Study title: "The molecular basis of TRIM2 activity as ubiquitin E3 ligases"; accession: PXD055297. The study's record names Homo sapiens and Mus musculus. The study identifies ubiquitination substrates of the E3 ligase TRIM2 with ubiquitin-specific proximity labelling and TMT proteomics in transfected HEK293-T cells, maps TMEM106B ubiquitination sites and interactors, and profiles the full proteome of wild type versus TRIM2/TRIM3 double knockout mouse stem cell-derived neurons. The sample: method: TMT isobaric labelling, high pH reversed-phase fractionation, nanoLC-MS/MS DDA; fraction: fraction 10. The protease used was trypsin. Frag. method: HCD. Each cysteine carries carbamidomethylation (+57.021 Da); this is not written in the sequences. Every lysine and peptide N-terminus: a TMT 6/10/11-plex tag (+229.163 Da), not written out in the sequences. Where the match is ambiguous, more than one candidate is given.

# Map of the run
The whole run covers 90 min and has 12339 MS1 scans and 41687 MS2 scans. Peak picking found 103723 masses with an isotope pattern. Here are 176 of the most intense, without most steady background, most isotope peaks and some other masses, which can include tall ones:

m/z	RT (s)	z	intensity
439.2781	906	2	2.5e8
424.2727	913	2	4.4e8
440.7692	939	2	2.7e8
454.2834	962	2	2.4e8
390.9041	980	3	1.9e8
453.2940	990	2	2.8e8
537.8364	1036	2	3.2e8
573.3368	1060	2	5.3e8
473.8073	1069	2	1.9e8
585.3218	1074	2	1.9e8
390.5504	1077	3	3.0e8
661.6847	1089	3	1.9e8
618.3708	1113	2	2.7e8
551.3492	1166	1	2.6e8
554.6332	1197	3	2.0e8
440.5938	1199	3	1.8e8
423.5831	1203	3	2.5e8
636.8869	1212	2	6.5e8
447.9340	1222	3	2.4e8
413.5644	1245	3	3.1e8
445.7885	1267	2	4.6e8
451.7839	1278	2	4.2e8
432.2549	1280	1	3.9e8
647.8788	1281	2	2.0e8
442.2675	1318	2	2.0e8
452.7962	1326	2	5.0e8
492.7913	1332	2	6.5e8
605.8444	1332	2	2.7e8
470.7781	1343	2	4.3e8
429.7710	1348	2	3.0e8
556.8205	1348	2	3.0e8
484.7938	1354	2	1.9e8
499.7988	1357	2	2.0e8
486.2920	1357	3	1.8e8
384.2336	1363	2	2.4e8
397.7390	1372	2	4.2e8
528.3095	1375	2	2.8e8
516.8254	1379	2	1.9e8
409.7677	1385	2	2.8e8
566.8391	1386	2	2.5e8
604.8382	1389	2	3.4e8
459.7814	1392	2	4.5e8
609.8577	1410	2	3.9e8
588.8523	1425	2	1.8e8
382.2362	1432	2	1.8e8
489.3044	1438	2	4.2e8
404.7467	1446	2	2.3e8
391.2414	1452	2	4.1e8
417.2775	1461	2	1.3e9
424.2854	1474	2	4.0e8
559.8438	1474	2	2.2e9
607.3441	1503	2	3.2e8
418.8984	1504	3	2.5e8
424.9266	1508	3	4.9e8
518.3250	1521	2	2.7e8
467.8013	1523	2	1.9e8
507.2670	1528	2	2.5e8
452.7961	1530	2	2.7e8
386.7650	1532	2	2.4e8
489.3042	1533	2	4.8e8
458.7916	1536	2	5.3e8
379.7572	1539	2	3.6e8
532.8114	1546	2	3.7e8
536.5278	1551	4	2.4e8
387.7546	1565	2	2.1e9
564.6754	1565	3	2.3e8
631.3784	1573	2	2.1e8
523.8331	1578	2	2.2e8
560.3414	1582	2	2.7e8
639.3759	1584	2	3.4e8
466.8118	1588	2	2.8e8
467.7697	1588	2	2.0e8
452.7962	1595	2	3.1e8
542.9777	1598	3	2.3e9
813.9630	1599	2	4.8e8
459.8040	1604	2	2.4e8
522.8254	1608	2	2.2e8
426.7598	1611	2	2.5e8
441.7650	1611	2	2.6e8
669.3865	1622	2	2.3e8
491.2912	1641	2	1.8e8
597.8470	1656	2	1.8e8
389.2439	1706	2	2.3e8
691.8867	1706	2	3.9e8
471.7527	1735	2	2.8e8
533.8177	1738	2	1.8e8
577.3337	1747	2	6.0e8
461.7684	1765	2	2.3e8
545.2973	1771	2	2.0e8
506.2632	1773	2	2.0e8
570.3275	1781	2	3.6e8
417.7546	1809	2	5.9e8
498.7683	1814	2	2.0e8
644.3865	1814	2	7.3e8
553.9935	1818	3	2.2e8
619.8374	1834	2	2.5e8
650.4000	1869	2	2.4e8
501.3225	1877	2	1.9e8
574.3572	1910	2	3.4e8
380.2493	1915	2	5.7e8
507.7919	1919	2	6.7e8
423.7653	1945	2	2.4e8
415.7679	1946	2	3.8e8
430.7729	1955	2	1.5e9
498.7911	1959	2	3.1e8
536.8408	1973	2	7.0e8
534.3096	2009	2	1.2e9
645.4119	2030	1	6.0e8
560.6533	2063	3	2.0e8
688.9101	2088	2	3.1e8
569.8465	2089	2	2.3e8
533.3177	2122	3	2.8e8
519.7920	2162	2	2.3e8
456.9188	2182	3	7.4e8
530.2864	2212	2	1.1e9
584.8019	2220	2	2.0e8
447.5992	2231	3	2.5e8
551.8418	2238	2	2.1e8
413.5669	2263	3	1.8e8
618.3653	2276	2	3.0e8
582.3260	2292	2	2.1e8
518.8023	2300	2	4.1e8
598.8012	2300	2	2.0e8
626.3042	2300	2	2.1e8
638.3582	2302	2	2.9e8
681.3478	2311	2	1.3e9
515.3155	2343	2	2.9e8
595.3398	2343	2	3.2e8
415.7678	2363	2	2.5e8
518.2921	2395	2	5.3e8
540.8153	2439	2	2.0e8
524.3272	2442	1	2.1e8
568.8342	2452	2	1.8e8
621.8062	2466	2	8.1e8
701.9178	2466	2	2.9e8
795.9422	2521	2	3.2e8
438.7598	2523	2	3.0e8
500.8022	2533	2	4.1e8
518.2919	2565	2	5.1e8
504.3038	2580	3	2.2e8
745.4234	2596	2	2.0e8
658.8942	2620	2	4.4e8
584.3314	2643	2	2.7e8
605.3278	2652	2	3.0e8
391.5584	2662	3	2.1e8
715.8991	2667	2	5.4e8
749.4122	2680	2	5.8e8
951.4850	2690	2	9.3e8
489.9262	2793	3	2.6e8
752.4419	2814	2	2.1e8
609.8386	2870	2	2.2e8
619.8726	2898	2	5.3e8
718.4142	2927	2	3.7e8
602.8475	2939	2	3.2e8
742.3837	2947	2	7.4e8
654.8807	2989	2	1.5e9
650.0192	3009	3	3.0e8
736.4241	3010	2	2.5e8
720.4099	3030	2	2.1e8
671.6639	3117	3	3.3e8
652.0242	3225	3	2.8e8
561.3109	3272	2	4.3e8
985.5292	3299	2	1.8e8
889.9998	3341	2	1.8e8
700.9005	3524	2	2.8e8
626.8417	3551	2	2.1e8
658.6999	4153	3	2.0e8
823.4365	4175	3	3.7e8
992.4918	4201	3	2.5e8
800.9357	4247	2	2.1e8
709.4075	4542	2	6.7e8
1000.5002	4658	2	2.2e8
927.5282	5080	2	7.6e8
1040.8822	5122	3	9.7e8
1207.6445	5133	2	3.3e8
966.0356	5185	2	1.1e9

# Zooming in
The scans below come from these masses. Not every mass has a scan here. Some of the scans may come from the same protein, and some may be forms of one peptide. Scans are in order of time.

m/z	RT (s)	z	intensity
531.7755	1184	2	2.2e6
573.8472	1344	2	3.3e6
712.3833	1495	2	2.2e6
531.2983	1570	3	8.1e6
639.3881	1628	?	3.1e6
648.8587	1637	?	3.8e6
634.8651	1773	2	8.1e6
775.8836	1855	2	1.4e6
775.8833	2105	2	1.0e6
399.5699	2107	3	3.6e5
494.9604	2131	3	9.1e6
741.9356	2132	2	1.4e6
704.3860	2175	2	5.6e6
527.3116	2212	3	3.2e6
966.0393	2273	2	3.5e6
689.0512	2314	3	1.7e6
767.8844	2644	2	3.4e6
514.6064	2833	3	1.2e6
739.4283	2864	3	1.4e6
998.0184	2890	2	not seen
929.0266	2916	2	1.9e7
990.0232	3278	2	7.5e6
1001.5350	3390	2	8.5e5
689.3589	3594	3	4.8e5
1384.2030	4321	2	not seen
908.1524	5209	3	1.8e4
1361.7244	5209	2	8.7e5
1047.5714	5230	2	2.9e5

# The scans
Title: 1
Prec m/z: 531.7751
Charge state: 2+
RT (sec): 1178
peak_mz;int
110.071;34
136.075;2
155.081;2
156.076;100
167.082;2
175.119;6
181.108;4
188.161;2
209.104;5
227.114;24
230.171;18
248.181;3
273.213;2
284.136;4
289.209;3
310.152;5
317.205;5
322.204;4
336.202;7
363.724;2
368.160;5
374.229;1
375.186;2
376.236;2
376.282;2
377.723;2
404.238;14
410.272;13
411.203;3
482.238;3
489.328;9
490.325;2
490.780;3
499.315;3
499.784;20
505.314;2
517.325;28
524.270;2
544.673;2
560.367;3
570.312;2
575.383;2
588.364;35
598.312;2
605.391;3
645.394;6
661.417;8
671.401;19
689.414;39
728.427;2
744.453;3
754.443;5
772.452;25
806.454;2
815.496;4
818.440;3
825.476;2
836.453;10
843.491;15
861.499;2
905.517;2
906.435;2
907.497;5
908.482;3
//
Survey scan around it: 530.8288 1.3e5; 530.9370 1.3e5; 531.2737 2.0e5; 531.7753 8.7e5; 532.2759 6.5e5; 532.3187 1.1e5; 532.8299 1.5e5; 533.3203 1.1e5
Candidate sequences:
- SSLATM(+15.99)AH | secure
Protein: 2-oxoglutarate dehydrogenase complex component E1 (Ogdh, Q60597)
Peak annotations:
156.076  y1
227.114  y2
317.205  b1
404.238  b2
517.325  b3
588.364  b4
689.414  b5
836.453  b6
907.497  b7
209.104  y2-18
310.152  y3-64
411.203  y4-64
482.238  y5-64
499.315  b3-18
671.401  b5-18
772.452  b6-64
818.440  b6-18
843.491  b7-64
289.209  a1
376.236  a2
489.328  a3
560.367  a4
661.417  a5
499.784  precursor-64^2
110.071  imm. H
230.171  tag ion

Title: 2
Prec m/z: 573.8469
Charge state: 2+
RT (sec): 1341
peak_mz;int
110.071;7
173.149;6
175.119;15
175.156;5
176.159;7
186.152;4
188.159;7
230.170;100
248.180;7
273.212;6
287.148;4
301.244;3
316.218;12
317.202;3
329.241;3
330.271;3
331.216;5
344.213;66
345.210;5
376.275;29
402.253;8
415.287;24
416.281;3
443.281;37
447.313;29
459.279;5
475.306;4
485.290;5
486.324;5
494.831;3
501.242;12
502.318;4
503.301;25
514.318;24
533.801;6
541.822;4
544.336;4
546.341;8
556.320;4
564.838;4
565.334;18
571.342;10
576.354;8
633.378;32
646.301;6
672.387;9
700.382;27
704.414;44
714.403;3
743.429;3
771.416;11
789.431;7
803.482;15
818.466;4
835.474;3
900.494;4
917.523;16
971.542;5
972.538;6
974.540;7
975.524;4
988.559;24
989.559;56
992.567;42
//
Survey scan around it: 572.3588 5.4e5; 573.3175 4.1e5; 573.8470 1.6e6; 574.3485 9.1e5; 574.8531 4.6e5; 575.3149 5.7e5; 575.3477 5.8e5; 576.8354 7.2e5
Candidate sequences:
- NVAGEAK | secure
Protein: Peroxidasin homolog (Pxdn, Q3UQ28)
Peak annotations:
376.275  y1
447.313  y2
576.354  y3
633.378  y4
704.414  y5
803.482  y6
344.213  b1
443.281  b2
514.318  b3
571.342  b4
700.382  b5
771.416  b6
316.218  a1
415.287  a2
486.324  a3
672.387  a5
743.429  a6
564.838  precursor-18^2
565.334  precursor-17^2
230.170  tag ion

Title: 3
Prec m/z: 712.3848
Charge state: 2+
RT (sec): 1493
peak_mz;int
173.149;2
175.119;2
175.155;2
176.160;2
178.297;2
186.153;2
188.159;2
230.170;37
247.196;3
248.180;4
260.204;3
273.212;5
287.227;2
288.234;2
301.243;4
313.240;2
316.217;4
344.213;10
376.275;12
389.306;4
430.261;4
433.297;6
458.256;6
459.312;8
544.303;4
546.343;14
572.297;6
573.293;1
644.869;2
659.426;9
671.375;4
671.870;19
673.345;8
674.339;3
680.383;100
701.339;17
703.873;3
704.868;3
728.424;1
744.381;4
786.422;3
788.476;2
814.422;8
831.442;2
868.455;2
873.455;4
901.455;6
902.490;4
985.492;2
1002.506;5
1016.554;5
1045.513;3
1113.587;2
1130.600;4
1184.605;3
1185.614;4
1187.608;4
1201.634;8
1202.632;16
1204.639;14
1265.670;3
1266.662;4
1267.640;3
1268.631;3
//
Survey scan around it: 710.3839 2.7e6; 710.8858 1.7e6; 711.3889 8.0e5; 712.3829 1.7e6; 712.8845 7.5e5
Candidate sequences:
- NNNELSM(+15.99)K | secure
Protein: Peroxidasin homolog (Pxdn, Q3UQ28)
Peak annotations:
376.275  y1
344.213  b1
458.256  b2
572.297  b3
701.339  b4
814.422  b5
901.455  b6
459.312  y2-64
546.343  y3-64
659.426  y4-64
1016.554  y7-64
316.217  a1
430.261  a2
544.303  a3
673.345  a4
873.455  a6
680.383  precursor-64^2
703.873  precursor-17^2
230.170  tag ion

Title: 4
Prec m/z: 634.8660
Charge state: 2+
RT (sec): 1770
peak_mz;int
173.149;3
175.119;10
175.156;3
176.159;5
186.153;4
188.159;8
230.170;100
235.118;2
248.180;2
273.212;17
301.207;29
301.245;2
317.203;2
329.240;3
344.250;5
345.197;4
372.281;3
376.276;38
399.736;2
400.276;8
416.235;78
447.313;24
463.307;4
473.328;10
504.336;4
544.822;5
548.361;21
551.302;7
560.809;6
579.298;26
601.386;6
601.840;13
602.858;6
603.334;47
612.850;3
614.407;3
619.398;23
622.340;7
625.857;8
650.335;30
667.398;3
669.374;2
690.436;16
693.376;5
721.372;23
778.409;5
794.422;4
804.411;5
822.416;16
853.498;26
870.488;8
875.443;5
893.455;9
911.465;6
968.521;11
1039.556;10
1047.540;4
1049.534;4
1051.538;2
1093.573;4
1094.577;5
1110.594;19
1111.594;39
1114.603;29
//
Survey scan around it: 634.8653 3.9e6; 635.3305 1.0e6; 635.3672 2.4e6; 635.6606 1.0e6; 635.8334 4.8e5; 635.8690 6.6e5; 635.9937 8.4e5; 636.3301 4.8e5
Candidate sequences:
- ADYAATAK | secure
Protein: Neural proliferation differentiation and control protein 1 (Npdc1, Q64322)
Peak annotations:
376.276  y1
447.313  y2
548.361  y3
619.398  y4
690.436  y5
853.498  y6
968.521  y7
301.207  b1
416.235  b2
579.298  b3
650.335  b4
721.372  b5
822.416  b6
893.455  b7
601.386  y4-18
804.411  b6-18
875.443  b7-18
273.212  a1
551.302  a3
622.340  a4
693.376  a5
794.422  a6
625.857  precursor-18^2
230.170  tag ion

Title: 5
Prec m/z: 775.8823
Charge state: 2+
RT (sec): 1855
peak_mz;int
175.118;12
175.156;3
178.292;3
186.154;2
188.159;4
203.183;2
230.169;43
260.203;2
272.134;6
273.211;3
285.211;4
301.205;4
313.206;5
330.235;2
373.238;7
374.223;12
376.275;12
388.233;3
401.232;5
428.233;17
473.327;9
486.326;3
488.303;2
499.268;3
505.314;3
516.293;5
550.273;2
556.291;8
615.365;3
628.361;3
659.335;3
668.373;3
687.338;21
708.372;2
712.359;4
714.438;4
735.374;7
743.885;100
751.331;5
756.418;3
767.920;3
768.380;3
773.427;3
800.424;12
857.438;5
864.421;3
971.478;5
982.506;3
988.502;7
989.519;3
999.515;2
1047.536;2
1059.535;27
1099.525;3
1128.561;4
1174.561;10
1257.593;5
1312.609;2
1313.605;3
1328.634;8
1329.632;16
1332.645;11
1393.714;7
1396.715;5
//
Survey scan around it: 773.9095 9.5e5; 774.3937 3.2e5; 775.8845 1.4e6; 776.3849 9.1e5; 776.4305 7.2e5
Candidate sequences:
- M(+15.99)DAGMIGNQVNR | secure
Protein: N-alpha-acetyltransferase 35, NatC auxiliary subunit (Naa35, Q6PHQ8)
Peak annotations:
175.118  y1
388.233  y3
516.293  y4
800.424  y7
988.502  y9
1059.535  y10
1174.561  y11
751.331  b5
864.421  b6
272.134  y2-17
499.268  y4-17
971.478  y9-17
428.233  b2-64
556.291  b4-64
687.338  b5-64
857.438  b7-64
743.885  precursor-64^2
230.169  tag ion

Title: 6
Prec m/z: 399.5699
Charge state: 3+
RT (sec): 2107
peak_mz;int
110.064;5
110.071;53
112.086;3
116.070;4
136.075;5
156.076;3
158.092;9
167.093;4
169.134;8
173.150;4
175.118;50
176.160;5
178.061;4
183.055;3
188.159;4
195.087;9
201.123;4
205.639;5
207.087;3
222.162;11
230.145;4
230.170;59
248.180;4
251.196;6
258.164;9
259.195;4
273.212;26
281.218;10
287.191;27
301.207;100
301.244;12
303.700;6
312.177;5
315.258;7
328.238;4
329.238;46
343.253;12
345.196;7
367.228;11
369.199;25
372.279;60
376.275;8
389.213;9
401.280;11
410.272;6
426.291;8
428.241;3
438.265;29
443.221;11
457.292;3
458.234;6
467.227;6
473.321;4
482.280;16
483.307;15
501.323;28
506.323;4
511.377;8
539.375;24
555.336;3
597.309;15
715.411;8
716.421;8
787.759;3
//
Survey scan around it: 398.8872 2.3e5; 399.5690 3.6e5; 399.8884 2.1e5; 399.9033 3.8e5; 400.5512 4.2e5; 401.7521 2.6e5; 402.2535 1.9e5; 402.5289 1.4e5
Candidate sequences:
- AVTVDLGHR | probable
Protein: Polyribonucleotide nucleotidyltransferase 1, mitochondrial (Pnpt1, Q8K1R3)
Peak annotations:
175.118  y1
312.177  y2
369.199  y3
482.280  y4
597.309  y5
301.207  b1
501.323  b3
715.411  b5
158.092  y1-17
483.307  b3-18
273.212  a1
372.279  a2
167.093  internal-GH-28
195.087  internal-GH
201.123  internal-VT
110.071  imm. H
112.086  imm. R-17
230.170  tag ion

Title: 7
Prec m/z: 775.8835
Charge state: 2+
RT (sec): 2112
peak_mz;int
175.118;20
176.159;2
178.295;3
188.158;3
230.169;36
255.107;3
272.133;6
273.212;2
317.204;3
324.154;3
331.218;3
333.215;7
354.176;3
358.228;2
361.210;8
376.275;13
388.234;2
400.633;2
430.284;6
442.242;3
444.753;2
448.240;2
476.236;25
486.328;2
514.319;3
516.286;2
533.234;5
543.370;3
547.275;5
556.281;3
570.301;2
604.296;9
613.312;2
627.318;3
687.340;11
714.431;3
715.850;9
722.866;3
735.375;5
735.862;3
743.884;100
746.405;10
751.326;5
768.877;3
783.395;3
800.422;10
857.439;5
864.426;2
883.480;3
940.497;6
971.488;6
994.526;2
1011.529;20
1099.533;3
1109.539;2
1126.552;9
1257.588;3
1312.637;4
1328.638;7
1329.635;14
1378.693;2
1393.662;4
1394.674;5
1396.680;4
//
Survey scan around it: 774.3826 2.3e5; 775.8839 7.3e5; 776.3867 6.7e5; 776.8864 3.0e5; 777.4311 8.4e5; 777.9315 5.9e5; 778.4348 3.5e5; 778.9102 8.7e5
Same precursor as scan 5, but 4 min later. A modification may sit on another residue here, which would move the fragments between the two sites. The peaks in common include that scan's b5, b6, y1, y3, y4 and y7.
Candidate sequences:
- MDAGM(+15.99)IGNQVNR | secure
Protein: N-alpha-acetyltransferase 35, NatC auxiliary subunit (Naa35, Q6PHQ8)
Peak annotations:
175.118  y1
388.234  y3
516.286  y4
687.340  y6
800.422  y7
361.210  b1
476.236  b2
547.275  b3
604.296  b4
751.326  b5
864.426  b6
272.133  y2-17
613.312  y5-17
783.395  y7-17
940.497  y9-64
1011.529  y10-64
1126.552  y11-64
857.439  b7-64
1099.533  b9-64
333.215  a1
448.240  a2
743.884  precursor-64^2
230.169  tag ion

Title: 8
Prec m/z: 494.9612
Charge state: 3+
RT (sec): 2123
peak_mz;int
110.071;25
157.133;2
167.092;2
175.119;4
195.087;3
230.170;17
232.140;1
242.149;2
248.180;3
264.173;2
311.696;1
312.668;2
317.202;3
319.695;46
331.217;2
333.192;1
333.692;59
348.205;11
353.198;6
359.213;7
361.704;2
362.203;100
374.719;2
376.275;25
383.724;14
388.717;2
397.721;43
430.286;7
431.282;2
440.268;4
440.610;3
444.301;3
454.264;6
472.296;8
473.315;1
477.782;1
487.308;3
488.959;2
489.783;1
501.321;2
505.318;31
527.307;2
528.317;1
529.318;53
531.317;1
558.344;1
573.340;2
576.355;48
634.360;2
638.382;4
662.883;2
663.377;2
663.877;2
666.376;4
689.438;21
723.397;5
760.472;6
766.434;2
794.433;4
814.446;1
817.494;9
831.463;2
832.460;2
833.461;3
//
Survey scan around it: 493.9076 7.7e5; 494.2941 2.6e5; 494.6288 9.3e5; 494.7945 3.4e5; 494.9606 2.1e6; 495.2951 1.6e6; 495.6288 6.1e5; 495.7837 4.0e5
Candidate sequences:
- ELGHGALAEK | secure
Protein: Polyribonucleotide nucleotidyltransferase 1, mitochondrial (Pnpt1, Q8K1R3)
Peak annotations:
376.275  y1
505.318  y2
576.355  y3
689.438  y4
760.472  y5
817.494  y6
477.782  y7^2
359.213  b1
472.296  b2
529.318  b3
666.376  b4
333.692  b4^2
723.397  b5
362.203  b5^2
794.433  b6
397.721  b6^2
454.264  b7^2
489.783  b8^2
487.308  y2-18
558.344  y3-18
353.198  b5-18^2
388.717  b6-18^2
331.217  a1
444.301  a2
501.321  a3
638.382  a4
488.959  precursor-18^3
167.092  internal-GH-28
195.087  internal-GH
242.149  internal-GAL
110.071  imm. H
230.170  tag ion

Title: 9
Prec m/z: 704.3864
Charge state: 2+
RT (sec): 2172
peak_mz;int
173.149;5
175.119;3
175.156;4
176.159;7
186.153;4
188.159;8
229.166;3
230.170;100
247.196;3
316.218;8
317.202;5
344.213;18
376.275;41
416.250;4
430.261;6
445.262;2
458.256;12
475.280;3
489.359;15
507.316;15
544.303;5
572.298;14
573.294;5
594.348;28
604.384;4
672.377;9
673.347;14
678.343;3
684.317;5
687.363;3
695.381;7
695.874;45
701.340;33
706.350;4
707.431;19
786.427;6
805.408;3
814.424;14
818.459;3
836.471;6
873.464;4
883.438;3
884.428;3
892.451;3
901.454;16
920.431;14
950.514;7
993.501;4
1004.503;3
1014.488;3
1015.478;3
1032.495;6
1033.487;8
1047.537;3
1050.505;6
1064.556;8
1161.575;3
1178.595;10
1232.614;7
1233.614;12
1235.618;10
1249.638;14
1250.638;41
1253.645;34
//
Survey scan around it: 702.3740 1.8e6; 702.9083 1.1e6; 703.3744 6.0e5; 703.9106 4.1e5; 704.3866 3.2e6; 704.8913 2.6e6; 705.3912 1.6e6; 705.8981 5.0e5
Compared with scan 3, the neutral mass is about 16.00 Da lighter. Shared peaks include scan 3's b1, b2, b3, b4, b5, b6 and y1.
Candidate sequences:
- NNNELSMK | secure
Protein: Peroxidasin homolog (Pxdn, Q3UQ28)
Peak annotations:
376.275  y1
507.316  y2
594.348  y3
707.431  y4
836.471  y5
950.514  y6
1064.556  y7
344.213  b1
458.256  b2
572.298  b3
701.340  b4
814.424  b5
901.454  b6
1032.495  b7
818.459  y5-18
1047.537  y7-17
684.317  b4-17
883.438  b6-18
884.428  b6-17
1014.488  b7-18
1015.478  b7-17
316.218  a1
430.261  a2
544.303  a3
673.347  a4
786.427  a5
873.464  a6
1004.503  a7
695.381  precursor-18^2
695.874  precursor-17^2
230.170  tag ion

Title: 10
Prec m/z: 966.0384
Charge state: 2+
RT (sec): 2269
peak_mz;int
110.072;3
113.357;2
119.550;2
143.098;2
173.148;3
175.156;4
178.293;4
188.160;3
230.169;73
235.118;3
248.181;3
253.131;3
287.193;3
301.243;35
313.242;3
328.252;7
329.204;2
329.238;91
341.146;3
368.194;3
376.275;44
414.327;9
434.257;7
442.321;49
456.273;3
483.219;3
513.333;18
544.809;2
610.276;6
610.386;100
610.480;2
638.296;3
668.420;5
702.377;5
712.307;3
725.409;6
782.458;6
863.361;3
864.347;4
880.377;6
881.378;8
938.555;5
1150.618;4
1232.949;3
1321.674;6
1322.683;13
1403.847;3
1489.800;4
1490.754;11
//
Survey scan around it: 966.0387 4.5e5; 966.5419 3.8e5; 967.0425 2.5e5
Candidate sequences:
- VIPENGPAAQDPHK | secure
Protein: 2-oxoglutarate dehydrogenase complex component E1 (Ogdh, Q60597)
Peak annotations:
376.275  y1
513.333  y2
610.386  y3
725.409  y4
329.238  b1
442.321  b2
668.420  b4
782.458  b5
301.243  a1
414.327  a2
235.118  internal-PH
341.146  internal-PEN
368.194  internal-PAAQ
483.219  internal-PAAQD
110.072  imm. H
230.169  tag ion

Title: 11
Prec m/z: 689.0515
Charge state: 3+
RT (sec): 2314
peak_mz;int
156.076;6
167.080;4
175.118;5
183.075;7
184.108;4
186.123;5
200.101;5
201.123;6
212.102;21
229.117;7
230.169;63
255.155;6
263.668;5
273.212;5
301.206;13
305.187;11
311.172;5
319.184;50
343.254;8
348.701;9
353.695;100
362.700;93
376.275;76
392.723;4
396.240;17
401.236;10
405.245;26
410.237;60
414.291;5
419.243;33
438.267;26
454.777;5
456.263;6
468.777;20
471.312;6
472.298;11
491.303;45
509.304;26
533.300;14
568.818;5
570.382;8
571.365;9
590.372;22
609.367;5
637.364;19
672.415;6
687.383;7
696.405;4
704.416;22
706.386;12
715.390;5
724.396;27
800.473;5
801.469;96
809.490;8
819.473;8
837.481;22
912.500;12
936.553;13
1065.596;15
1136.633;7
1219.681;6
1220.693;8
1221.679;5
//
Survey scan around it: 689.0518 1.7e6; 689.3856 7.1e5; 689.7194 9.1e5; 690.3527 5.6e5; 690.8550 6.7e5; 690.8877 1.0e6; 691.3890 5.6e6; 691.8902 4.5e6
Candidate sequences:
- AHAQSLVEAQPNVDK | secure
Protein: 2-oxoglutarate dehydrogenase complex component E1 (Ogdh, Q60597)
Peak annotations:
376.275  y1
491.303  y2
590.372  y3
704.416  y4
801.469  y5
401.236  y5^2
301.206  b1
438.267  b2
509.304  b3
255.155  b3^2
637.364  b4
319.184  b4^2
724.396  b5
362.700  b5^2
837.481  b6
419.243  b6^2
936.553  b7
468.777  b7^2
1065.596  b8
533.300  b8^2
1136.633  b9
568.818  b9^2
687.383  y4-17
392.723  y5-17^2
912.500  y6-17
456.263  y6-18^2
706.386  b5-18
353.695  b5-18^2
819.473  b6-18
410.237  b6-18^2
273.212  a1
609.367  a4
696.405  a5
184.108  internal-PN-28
200.101  internal-AQ
201.123  internal-SL
212.102  internal-PN
229.117  internal-VE
311.172  internal-PNV
230.169  tag ion

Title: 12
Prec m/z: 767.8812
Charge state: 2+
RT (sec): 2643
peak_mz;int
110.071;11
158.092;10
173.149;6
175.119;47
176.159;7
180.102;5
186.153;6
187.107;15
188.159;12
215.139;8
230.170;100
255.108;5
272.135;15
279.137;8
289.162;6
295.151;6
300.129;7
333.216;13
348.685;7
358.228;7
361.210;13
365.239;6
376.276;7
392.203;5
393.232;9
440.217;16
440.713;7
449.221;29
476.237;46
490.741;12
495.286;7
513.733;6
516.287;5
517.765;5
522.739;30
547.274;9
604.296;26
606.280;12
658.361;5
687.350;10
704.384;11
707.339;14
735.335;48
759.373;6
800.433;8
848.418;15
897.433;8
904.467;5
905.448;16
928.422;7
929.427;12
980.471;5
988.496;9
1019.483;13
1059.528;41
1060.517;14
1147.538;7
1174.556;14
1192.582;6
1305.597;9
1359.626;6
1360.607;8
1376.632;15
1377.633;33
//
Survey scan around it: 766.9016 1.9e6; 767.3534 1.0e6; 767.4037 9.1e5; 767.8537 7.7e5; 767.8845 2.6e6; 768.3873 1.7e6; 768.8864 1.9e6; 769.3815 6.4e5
Against scan 5, the neutral mass is about 16.00 Da lighter. The peaks in common include scan 5's y1, y4, y7, y9, y10 and y11. Moved by the same mass: scan 5's b5 to 735.335, b6 to 848.418.
Candidate sequences:
- MDAGMIGNQVNR | probable
Protein: N-alpha-acetyltransferase 35, NatC auxiliary subunit (Naa35, Q6PHQ8)
Peak annotations:
175.119  y1
289.162  y2
516.287  y4
687.350  y6
800.433  y7
988.496  y9
1059.528  y10
1174.556  y11
361.210  b1
476.237  b2
547.274  b3
604.296  b4
735.335  b5
848.418  b6
905.448  b7
1019.483  b8
1147.538  b9
158.092  y1-17
272.135  y2-17
392.203  y7-17^2
333.216  a1
707.339  a5
759.373  precursor-17^2
300.129  internal-GNQ
230.170  tag ion

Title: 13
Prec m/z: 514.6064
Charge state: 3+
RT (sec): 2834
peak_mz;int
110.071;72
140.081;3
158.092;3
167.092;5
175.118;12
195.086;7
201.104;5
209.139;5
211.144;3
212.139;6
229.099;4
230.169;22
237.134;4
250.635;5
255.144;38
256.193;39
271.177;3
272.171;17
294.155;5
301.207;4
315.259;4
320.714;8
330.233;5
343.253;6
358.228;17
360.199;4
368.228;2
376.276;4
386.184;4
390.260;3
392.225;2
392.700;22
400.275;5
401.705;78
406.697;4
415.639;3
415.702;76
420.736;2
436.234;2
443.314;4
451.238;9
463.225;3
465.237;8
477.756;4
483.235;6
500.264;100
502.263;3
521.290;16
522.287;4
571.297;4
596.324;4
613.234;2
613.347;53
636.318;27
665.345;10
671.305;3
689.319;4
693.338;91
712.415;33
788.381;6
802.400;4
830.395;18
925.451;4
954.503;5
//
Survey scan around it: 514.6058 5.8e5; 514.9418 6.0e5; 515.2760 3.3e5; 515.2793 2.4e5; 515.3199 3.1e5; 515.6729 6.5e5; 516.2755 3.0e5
Candidate sequences:
- QYN(+0.98)GHVLPMPR | secure
Protein: Peroxidasin homolog (Pxdn, Q3UQ28)
Peak annotations:
175.118  y1
272.171  y2
500.264  y4
250.635  y4^2
613.347  y5
712.415  y6
358.228  b1
521.290  b2
636.318  b3
693.338  b4
830.395  b5
415.702  b5^2
465.237  b6^2
158.092  y1-17
255.144  y2-17
386.184  y3-17
483.235  y4-17
596.324  y5-17
406.697  b5-18^2
330.233  a1
665.345  a4
802.400  a5
167.092  internal-GH-28
195.086  internal-GH
201.104  internal-PM-28
209.139  internal-HV-28
211.144  internal-LP
229.099  internal-PM
237.134  internal-HV
294.155  internal-GHV
110.071  imm. H
230.169  tag ion

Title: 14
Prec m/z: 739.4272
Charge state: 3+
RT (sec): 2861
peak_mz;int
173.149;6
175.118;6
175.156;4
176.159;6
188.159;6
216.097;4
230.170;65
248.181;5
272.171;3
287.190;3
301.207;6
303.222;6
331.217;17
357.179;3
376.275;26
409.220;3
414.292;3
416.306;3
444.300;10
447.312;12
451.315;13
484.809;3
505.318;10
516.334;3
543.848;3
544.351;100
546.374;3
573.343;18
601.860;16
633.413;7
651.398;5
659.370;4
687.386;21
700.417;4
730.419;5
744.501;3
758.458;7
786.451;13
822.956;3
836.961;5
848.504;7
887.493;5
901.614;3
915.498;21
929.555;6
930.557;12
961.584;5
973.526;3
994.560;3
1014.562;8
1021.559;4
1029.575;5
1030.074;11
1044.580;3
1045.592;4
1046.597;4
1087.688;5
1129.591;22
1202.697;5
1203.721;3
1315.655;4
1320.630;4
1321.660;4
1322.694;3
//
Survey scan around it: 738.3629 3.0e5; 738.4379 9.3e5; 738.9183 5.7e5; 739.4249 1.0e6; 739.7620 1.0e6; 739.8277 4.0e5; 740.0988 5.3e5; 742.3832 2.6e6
Candidate sequences:
- TLENVEVN(+0.98)GEKPAK | secure
Protein: Peptidyl-prolyl cis-trans isomerase D (Ppid, Q9CR16)
Peak annotations:
376.275  y1
447.312  y2
901.614  y4
451.315  y4^2
1087.688  y6
544.351  y6^2
601.860  y7^2
651.398  y8^2
331.217  b1
444.300  b2
573.343  b3
687.386  b4
786.451  b5
915.498  b6
1014.562  b7
1129.591  b8
1315.655  b10
836.961  b11^2
303.222  a1
416.306  a2
758.458  a5
357.179  internal-LEN
230.170  tag ion

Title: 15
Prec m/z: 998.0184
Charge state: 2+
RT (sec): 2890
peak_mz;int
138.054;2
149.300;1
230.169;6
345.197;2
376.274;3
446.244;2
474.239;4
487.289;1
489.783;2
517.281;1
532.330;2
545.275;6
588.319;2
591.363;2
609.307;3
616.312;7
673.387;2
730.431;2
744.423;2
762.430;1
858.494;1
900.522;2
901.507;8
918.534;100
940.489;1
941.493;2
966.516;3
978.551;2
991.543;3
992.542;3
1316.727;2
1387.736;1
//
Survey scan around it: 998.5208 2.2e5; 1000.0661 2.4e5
Candidate sequences:
- DEAAPLNPGM(+15.99)YSQK | secure
Protein: Homeobox protein Hox-C5 (Hoxc5, P32043)
Peak annotations:
376.274  y1
591.363  y3
345.197  b1
474.239  b2
545.275  b3
616.312  b4
940.489  b7
991.543  y7-64
446.244  a2
517.281  a3
588.319  a4
230.169  tag ion
992.542  y7-64 13C

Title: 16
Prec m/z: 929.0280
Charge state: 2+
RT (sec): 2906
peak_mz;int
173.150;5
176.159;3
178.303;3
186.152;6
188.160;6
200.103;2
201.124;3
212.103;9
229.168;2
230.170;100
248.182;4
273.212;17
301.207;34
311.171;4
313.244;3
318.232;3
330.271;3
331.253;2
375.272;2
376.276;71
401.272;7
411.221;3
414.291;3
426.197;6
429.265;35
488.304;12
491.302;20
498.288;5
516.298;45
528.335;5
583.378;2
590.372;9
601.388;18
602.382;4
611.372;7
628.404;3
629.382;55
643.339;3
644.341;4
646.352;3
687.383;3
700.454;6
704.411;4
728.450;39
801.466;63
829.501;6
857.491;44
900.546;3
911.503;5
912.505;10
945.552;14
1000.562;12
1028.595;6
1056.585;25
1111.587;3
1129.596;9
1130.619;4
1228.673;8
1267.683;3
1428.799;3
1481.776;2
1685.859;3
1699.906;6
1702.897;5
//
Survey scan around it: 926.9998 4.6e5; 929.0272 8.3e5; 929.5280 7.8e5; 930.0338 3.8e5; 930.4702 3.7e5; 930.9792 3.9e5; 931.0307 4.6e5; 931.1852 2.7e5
Compared with scan 11, this peptide measures about 208.09 Da lighter. The peaks in common include scan 11's b1, y1, y2, y3, y4 and y5. Moved by the same mass: scan 11's b4 to 429.265 (b2 here), b5 to 516.298 (b3 here), b6 to 629.382 (b4 here), b7 to 728.450 (b5 here), b8 to 857.491 (b6 here).
Candidate sequences:
- AQSLVEAQPNVDK | secure
Protein: 2-oxoglutarate dehydrogenase complex component E1 (Ogdh, Q60597)
Peak annotations:
376.276  y1
491.302  y2
590.372  y3
704.411  y4
801.466  y5
1000.562  y7
1129.596  y8
1228.673  y9
1428.799  y11
301.207  b1
429.265  b2
516.298  b3
629.382  b4
728.450  b5
857.491  b6
1056.585  b8
1267.683  b10
1481.776  b12
687.383  y4-17
912.505  y6-17
1111.587  y8-18
498.288  b3-18
611.372  b4-18
911.503  b7-17
273.212  a1
401.272  a2
488.304  a3
601.388  a4
700.454  a5
829.501  a6
1028.595  a8
200.103  internal-AQ
201.124  internal-SL
212.103  internal-PN
311.171  internal-PNV
426.197  internal-EAQP
230.170  tag ion

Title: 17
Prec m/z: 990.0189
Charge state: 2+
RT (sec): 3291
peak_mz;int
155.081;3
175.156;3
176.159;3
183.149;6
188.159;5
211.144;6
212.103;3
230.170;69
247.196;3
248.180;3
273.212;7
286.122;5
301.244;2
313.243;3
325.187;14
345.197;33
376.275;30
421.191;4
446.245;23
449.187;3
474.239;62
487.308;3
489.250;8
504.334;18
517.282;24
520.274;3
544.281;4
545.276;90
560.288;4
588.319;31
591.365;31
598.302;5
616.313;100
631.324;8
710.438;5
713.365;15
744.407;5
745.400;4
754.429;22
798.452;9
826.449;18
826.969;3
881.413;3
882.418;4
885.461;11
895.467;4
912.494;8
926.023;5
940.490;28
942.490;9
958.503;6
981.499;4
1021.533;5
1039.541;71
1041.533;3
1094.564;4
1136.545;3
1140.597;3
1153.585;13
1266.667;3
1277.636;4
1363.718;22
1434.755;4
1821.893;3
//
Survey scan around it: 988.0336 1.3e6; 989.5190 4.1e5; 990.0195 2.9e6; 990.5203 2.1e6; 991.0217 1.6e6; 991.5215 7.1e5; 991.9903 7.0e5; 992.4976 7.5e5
Compared with scan 15, this peptide measures about 16.00 Da lighter. Recurring here: scan 15's b1, b2, b3, b4, b7, y1 and y3.
Candidate sequences:
- DEAAPLNPGMYSQK | secure
Protein: Homeobox protein Hox-C5 (Hoxc5, P32043)
Peak annotations:
376.275  y1
504.334  y2
591.365  y3
754.429  y4
885.461  y5
942.490  y6
1039.541  y7
520.274  y7^2
1153.585  y8
1266.667  y9
1363.718  y10
1434.755  y11
345.197  b1
474.239  b2
545.276  b3
616.313  b4
713.365  b5
826.449  b6
940.490  b7
1094.564  b9
487.308  y2-17
1021.533  y7-18
598.302  b4-18
446.245  a2
517.282  a3
588.319  a4
798.452  a6
912.494  a7
981.499  precursor-17^2
155.081  internal-PG
183.149  internal-PL-28
211.144  internal-PL
212.103  internal-NP
286.122  internal-PGM
325.187  internal-PLN
449.187  internal-PGMY
230.170  tag ion

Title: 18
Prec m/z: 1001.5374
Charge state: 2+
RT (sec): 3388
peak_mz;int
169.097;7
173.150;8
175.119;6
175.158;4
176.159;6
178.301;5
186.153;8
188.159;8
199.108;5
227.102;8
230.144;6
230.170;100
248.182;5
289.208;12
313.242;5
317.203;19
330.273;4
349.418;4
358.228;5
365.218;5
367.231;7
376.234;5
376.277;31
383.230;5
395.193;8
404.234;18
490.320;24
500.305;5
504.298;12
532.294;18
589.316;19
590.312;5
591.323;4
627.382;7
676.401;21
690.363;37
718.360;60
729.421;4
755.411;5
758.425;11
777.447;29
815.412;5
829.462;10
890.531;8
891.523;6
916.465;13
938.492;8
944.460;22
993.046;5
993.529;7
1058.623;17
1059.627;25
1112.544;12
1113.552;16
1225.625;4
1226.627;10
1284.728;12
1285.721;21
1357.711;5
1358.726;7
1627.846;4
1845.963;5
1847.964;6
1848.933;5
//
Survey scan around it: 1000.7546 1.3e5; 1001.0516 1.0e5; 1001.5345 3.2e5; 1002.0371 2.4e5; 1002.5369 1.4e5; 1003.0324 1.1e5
Candidate sequences:
- SSQGEPEPAITWNK | secure
Protein: Peroxidasin homolog (Pxdn, Q3UQ28)
Peak annotations:
376.277  y1
490.320  y2
676.401  y3
777.447  y4
890.531  y5
1058.623  y7
1284.728  y9
317.203  b1
404.234  b2
532.294  b3
589.316  b4
718.360  b5
815.412  b6
944.460  b7
1112.544  b9
1225.625  b10
289.208  a1
504.298  a3
690.363  a5
916.465  a7
169.097  internal-PA
199.108  internal-EP-28
227.102  internal-EP
383.230  internal-PAIT
395.193  internal-PEPA
230.170  tag ion
1113.552  b9 13C

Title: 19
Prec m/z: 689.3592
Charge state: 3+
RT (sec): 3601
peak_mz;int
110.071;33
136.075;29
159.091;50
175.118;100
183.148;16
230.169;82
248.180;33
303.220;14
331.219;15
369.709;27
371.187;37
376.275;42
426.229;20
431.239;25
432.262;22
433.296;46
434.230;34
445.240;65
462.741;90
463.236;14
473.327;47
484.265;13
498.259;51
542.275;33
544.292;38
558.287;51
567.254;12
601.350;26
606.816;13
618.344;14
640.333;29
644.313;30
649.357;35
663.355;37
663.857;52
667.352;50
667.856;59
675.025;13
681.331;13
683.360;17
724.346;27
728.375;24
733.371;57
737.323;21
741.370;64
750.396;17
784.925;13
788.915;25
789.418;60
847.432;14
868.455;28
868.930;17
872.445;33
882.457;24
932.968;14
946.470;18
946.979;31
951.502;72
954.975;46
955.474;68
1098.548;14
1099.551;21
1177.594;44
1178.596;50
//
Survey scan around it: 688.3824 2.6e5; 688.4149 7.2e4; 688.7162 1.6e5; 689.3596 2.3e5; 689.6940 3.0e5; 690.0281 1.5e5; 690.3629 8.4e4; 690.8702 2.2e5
Candidate sequences:
- TTWDRPEPLPPGWER | secure
Protein: E3 ubiquitin-protein ligase Itchy (Itch, Q8C863)
Peak annotations:
175.118  y1
644.313  y5
741.370  y6
371.187  y6^2
951.502  y8
1177.594  y10
667.352  y11^2
331.219  b1
432.262  b2
618.344  b3
733.371  b4
445.240  b5^2
558.287  b7^2
606.816  b8^2
663.355  b9^2
788.915  b12^2
946.470  b14^2
724.346  y6-17
872.445  b5-17
1098.548  b7-17
303.220  a1
683.360  precursor-18^3
567.254  internal-PPGWE
159.091  imm. W
230.169  tag ion
663.857  b9^2 13C
667.856  y11^2 13C
946.979  b14^2 13C
1178.596  y10 13C

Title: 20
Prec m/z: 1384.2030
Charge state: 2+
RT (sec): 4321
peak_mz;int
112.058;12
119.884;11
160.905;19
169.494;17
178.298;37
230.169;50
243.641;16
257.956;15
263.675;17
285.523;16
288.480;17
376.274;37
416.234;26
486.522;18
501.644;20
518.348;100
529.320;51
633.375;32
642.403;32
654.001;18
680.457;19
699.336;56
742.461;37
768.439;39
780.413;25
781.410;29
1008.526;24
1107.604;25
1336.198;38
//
Candidate sequences: none found

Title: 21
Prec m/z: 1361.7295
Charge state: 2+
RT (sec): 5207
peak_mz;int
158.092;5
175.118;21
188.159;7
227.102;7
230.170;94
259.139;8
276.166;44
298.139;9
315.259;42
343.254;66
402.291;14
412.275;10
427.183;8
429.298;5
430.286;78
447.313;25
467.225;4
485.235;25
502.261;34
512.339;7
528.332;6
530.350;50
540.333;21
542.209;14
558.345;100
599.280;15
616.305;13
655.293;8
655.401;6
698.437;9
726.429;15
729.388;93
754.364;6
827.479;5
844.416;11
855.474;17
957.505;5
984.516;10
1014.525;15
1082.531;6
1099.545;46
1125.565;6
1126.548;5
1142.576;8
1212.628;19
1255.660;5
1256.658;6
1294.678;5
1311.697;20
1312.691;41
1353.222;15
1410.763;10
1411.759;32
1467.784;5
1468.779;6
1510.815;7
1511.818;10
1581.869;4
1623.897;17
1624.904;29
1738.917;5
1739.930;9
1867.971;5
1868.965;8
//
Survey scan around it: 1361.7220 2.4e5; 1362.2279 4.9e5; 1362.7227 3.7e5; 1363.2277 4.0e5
Candidate sequences:
- LSQPAEEDLVVGLQGLDLNPETR | secure
Protein: Protein deacetylase HDAC6 (Hdac6, Q9Z2V5)
Peak annotations:
175.118  y1
276.166  y2
502.261  y4
616.305  y5
729.388  y6
844.416  y7
957.505  y8
1014.525  y9
1142.576  y10
1255.660  y11
1312.691  y12
1411.759  y13
1510.815  y14
1623.897  y15
1738.917  y16
1867.971  y17
343.254  b1
430.286  b2
558.345  b3
655.401  b4
726.429  b5
855.474  b6
984.516  b7
1099.545  b8
1212.628  b9
1311.697  b10
1410.763  b11
1467.784  b12
158.092  y1-17
259.139  y2-17
485.235  y4-17
599.280  y5-17
412.275  b2-18
540.333  b3-18
1294.678  b10-17
315.259  a1
402.291  a2
530.350  a3
698.437  a5
827.479  a6
1353.222  precursor-17^2
227.102  internal-PE
298.139  internal-PAE
427.183  internal-PAEE
542.209  internal-PAEED
655.293  internal-PAEEDL
230.170  tag ion
1256.658  y11 13C
1468.779  b12 13C
1511.818  y14 13C
1624.904  y15 13C
1739.930  y16 13C
1868.965  y17 13C

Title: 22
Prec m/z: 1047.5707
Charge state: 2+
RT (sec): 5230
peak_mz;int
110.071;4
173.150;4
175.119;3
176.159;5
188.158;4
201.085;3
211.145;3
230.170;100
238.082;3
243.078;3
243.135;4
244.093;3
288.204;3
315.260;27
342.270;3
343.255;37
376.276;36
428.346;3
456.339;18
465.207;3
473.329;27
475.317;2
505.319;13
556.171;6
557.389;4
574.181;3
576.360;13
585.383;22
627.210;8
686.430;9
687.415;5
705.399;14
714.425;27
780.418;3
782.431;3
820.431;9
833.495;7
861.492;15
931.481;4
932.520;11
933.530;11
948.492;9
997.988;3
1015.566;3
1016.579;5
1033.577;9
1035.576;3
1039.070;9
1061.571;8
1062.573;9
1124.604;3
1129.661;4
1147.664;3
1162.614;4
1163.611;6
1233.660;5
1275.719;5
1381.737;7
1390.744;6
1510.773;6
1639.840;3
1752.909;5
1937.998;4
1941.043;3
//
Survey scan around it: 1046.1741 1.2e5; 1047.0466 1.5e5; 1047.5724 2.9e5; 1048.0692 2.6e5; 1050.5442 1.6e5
Candidate sequences:
- ILEEFATLQDEAEK | secure
Protein: N-alpha-acetyltransferase 35, NatC auxiliary subunit (Naa35, Q6PHQ8)
Peak annotations:
376.276  y1
505.319  y2
576.360  y3
705.399  y4
820.431  y5
948.492  y6
1061.571  y7
1162.614  y8
1233.660  y9
343.255  b1
456.339  b2
585.383  b3
714.425  b4
861.492  b5
932.520  b6
1033.577  b7
1015.566  b7-18
315.260  a1
428.346  a2
557.389  a3
686.430  a4
833.495  a5
1039.070  precursor-17^2
243.135  internal-LE
244.093  internal-QD
230.170  tag ion
933.530  b6 13C
1062.573  y7 13C

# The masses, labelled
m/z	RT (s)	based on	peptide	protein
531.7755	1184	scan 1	SSLATM(+15.99)AH	Ogdh
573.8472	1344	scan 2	NVAGEAK	Pxdn
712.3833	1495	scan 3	NNNELSM(+15.99)K	Pxdn
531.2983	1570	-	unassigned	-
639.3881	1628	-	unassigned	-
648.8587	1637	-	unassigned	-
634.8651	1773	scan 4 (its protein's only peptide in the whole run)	ADYAATAK	Npdc1 (rests on one peptide)
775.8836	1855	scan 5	M(+15.99)DAGMIGNQVNR	Naa35
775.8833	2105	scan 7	MDAGM(+15.99)IGNQVNR	Naa35
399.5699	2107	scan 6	AVTVDLGHR	Pnpt1
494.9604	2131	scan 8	ELGHGALAEK	Pnpt1
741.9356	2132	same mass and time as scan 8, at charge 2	ELGHGALAEK	Pnpt1
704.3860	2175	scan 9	NNNELSMK	Pxdn
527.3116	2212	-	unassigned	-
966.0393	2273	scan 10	VIPENGPAAQDPHK	Ogdh
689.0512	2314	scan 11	AHAQSLVEAQPNVDK	Ogdh
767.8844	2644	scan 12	MDAGMIGNQVNR	Naa35
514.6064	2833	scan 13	QYN(+0.98)GHVLPMPR	Pxdn
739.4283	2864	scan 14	TLENVEVN(+0.98)GEKPAK	Ppid
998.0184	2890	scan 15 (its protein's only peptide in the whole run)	DEAAPLNPGM(+15.99)YSQK	Hoxc5 (rests on one peptide)
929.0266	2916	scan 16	AQSLVEAQPNVDK	Ogdh
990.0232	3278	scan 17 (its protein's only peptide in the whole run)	DEAAPLNPGMYSQK	Hoxc5 (rests on one peptide)
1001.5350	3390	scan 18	SSQGEPEPAITWNK	Pxdn
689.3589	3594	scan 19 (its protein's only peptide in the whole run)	TTWDRPEPLPPGWER	Itch (rests on one peptide)
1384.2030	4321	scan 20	unassigned	-
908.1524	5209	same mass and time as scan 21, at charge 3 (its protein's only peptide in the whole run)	LSQPAEEDLVVGLQGLDLNPETR	Hdac6 (rests on one peptide)
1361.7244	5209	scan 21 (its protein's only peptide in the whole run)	LSQPAEEDLVVGLQGLDLNPETR	Hdac6 (rests on one peptide)
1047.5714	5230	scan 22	ILEEFATLQDEAEK	Naa35

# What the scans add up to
- Scans 1, 10, 11 and 16: 4 peptides of 2-oxoglutarate dehydrogenase complex component E1 (Ogdh, Q60597). These scans cover residues 102-122 and 884-897 of its 1023 residues.
- Scans 2, 3, 9, 13 and 18: 4 peptides of Peroxidasin homolog (Pxdn, Q3UQ28). These scans cover residues 279-286, 318-324, 544-557 and 783-793 of its 1475 residues.
- Scans 5, 7, 12 and 22: 2 peptides of N-alpha-acetyltransferase 35, NatC auxiliary subunit (Naa35, Q6PHQ8). These scans cover residues 70-81 and 453-466 of its 725 residues.
- Scans 6 and 8: 2 peptides of Polyribonucleotide nucleotidyltransferase 1, mitochondrial (Pnpt1, Q8K1R3). These scans cover residues 46-54 and 447-456 of its 783 residues.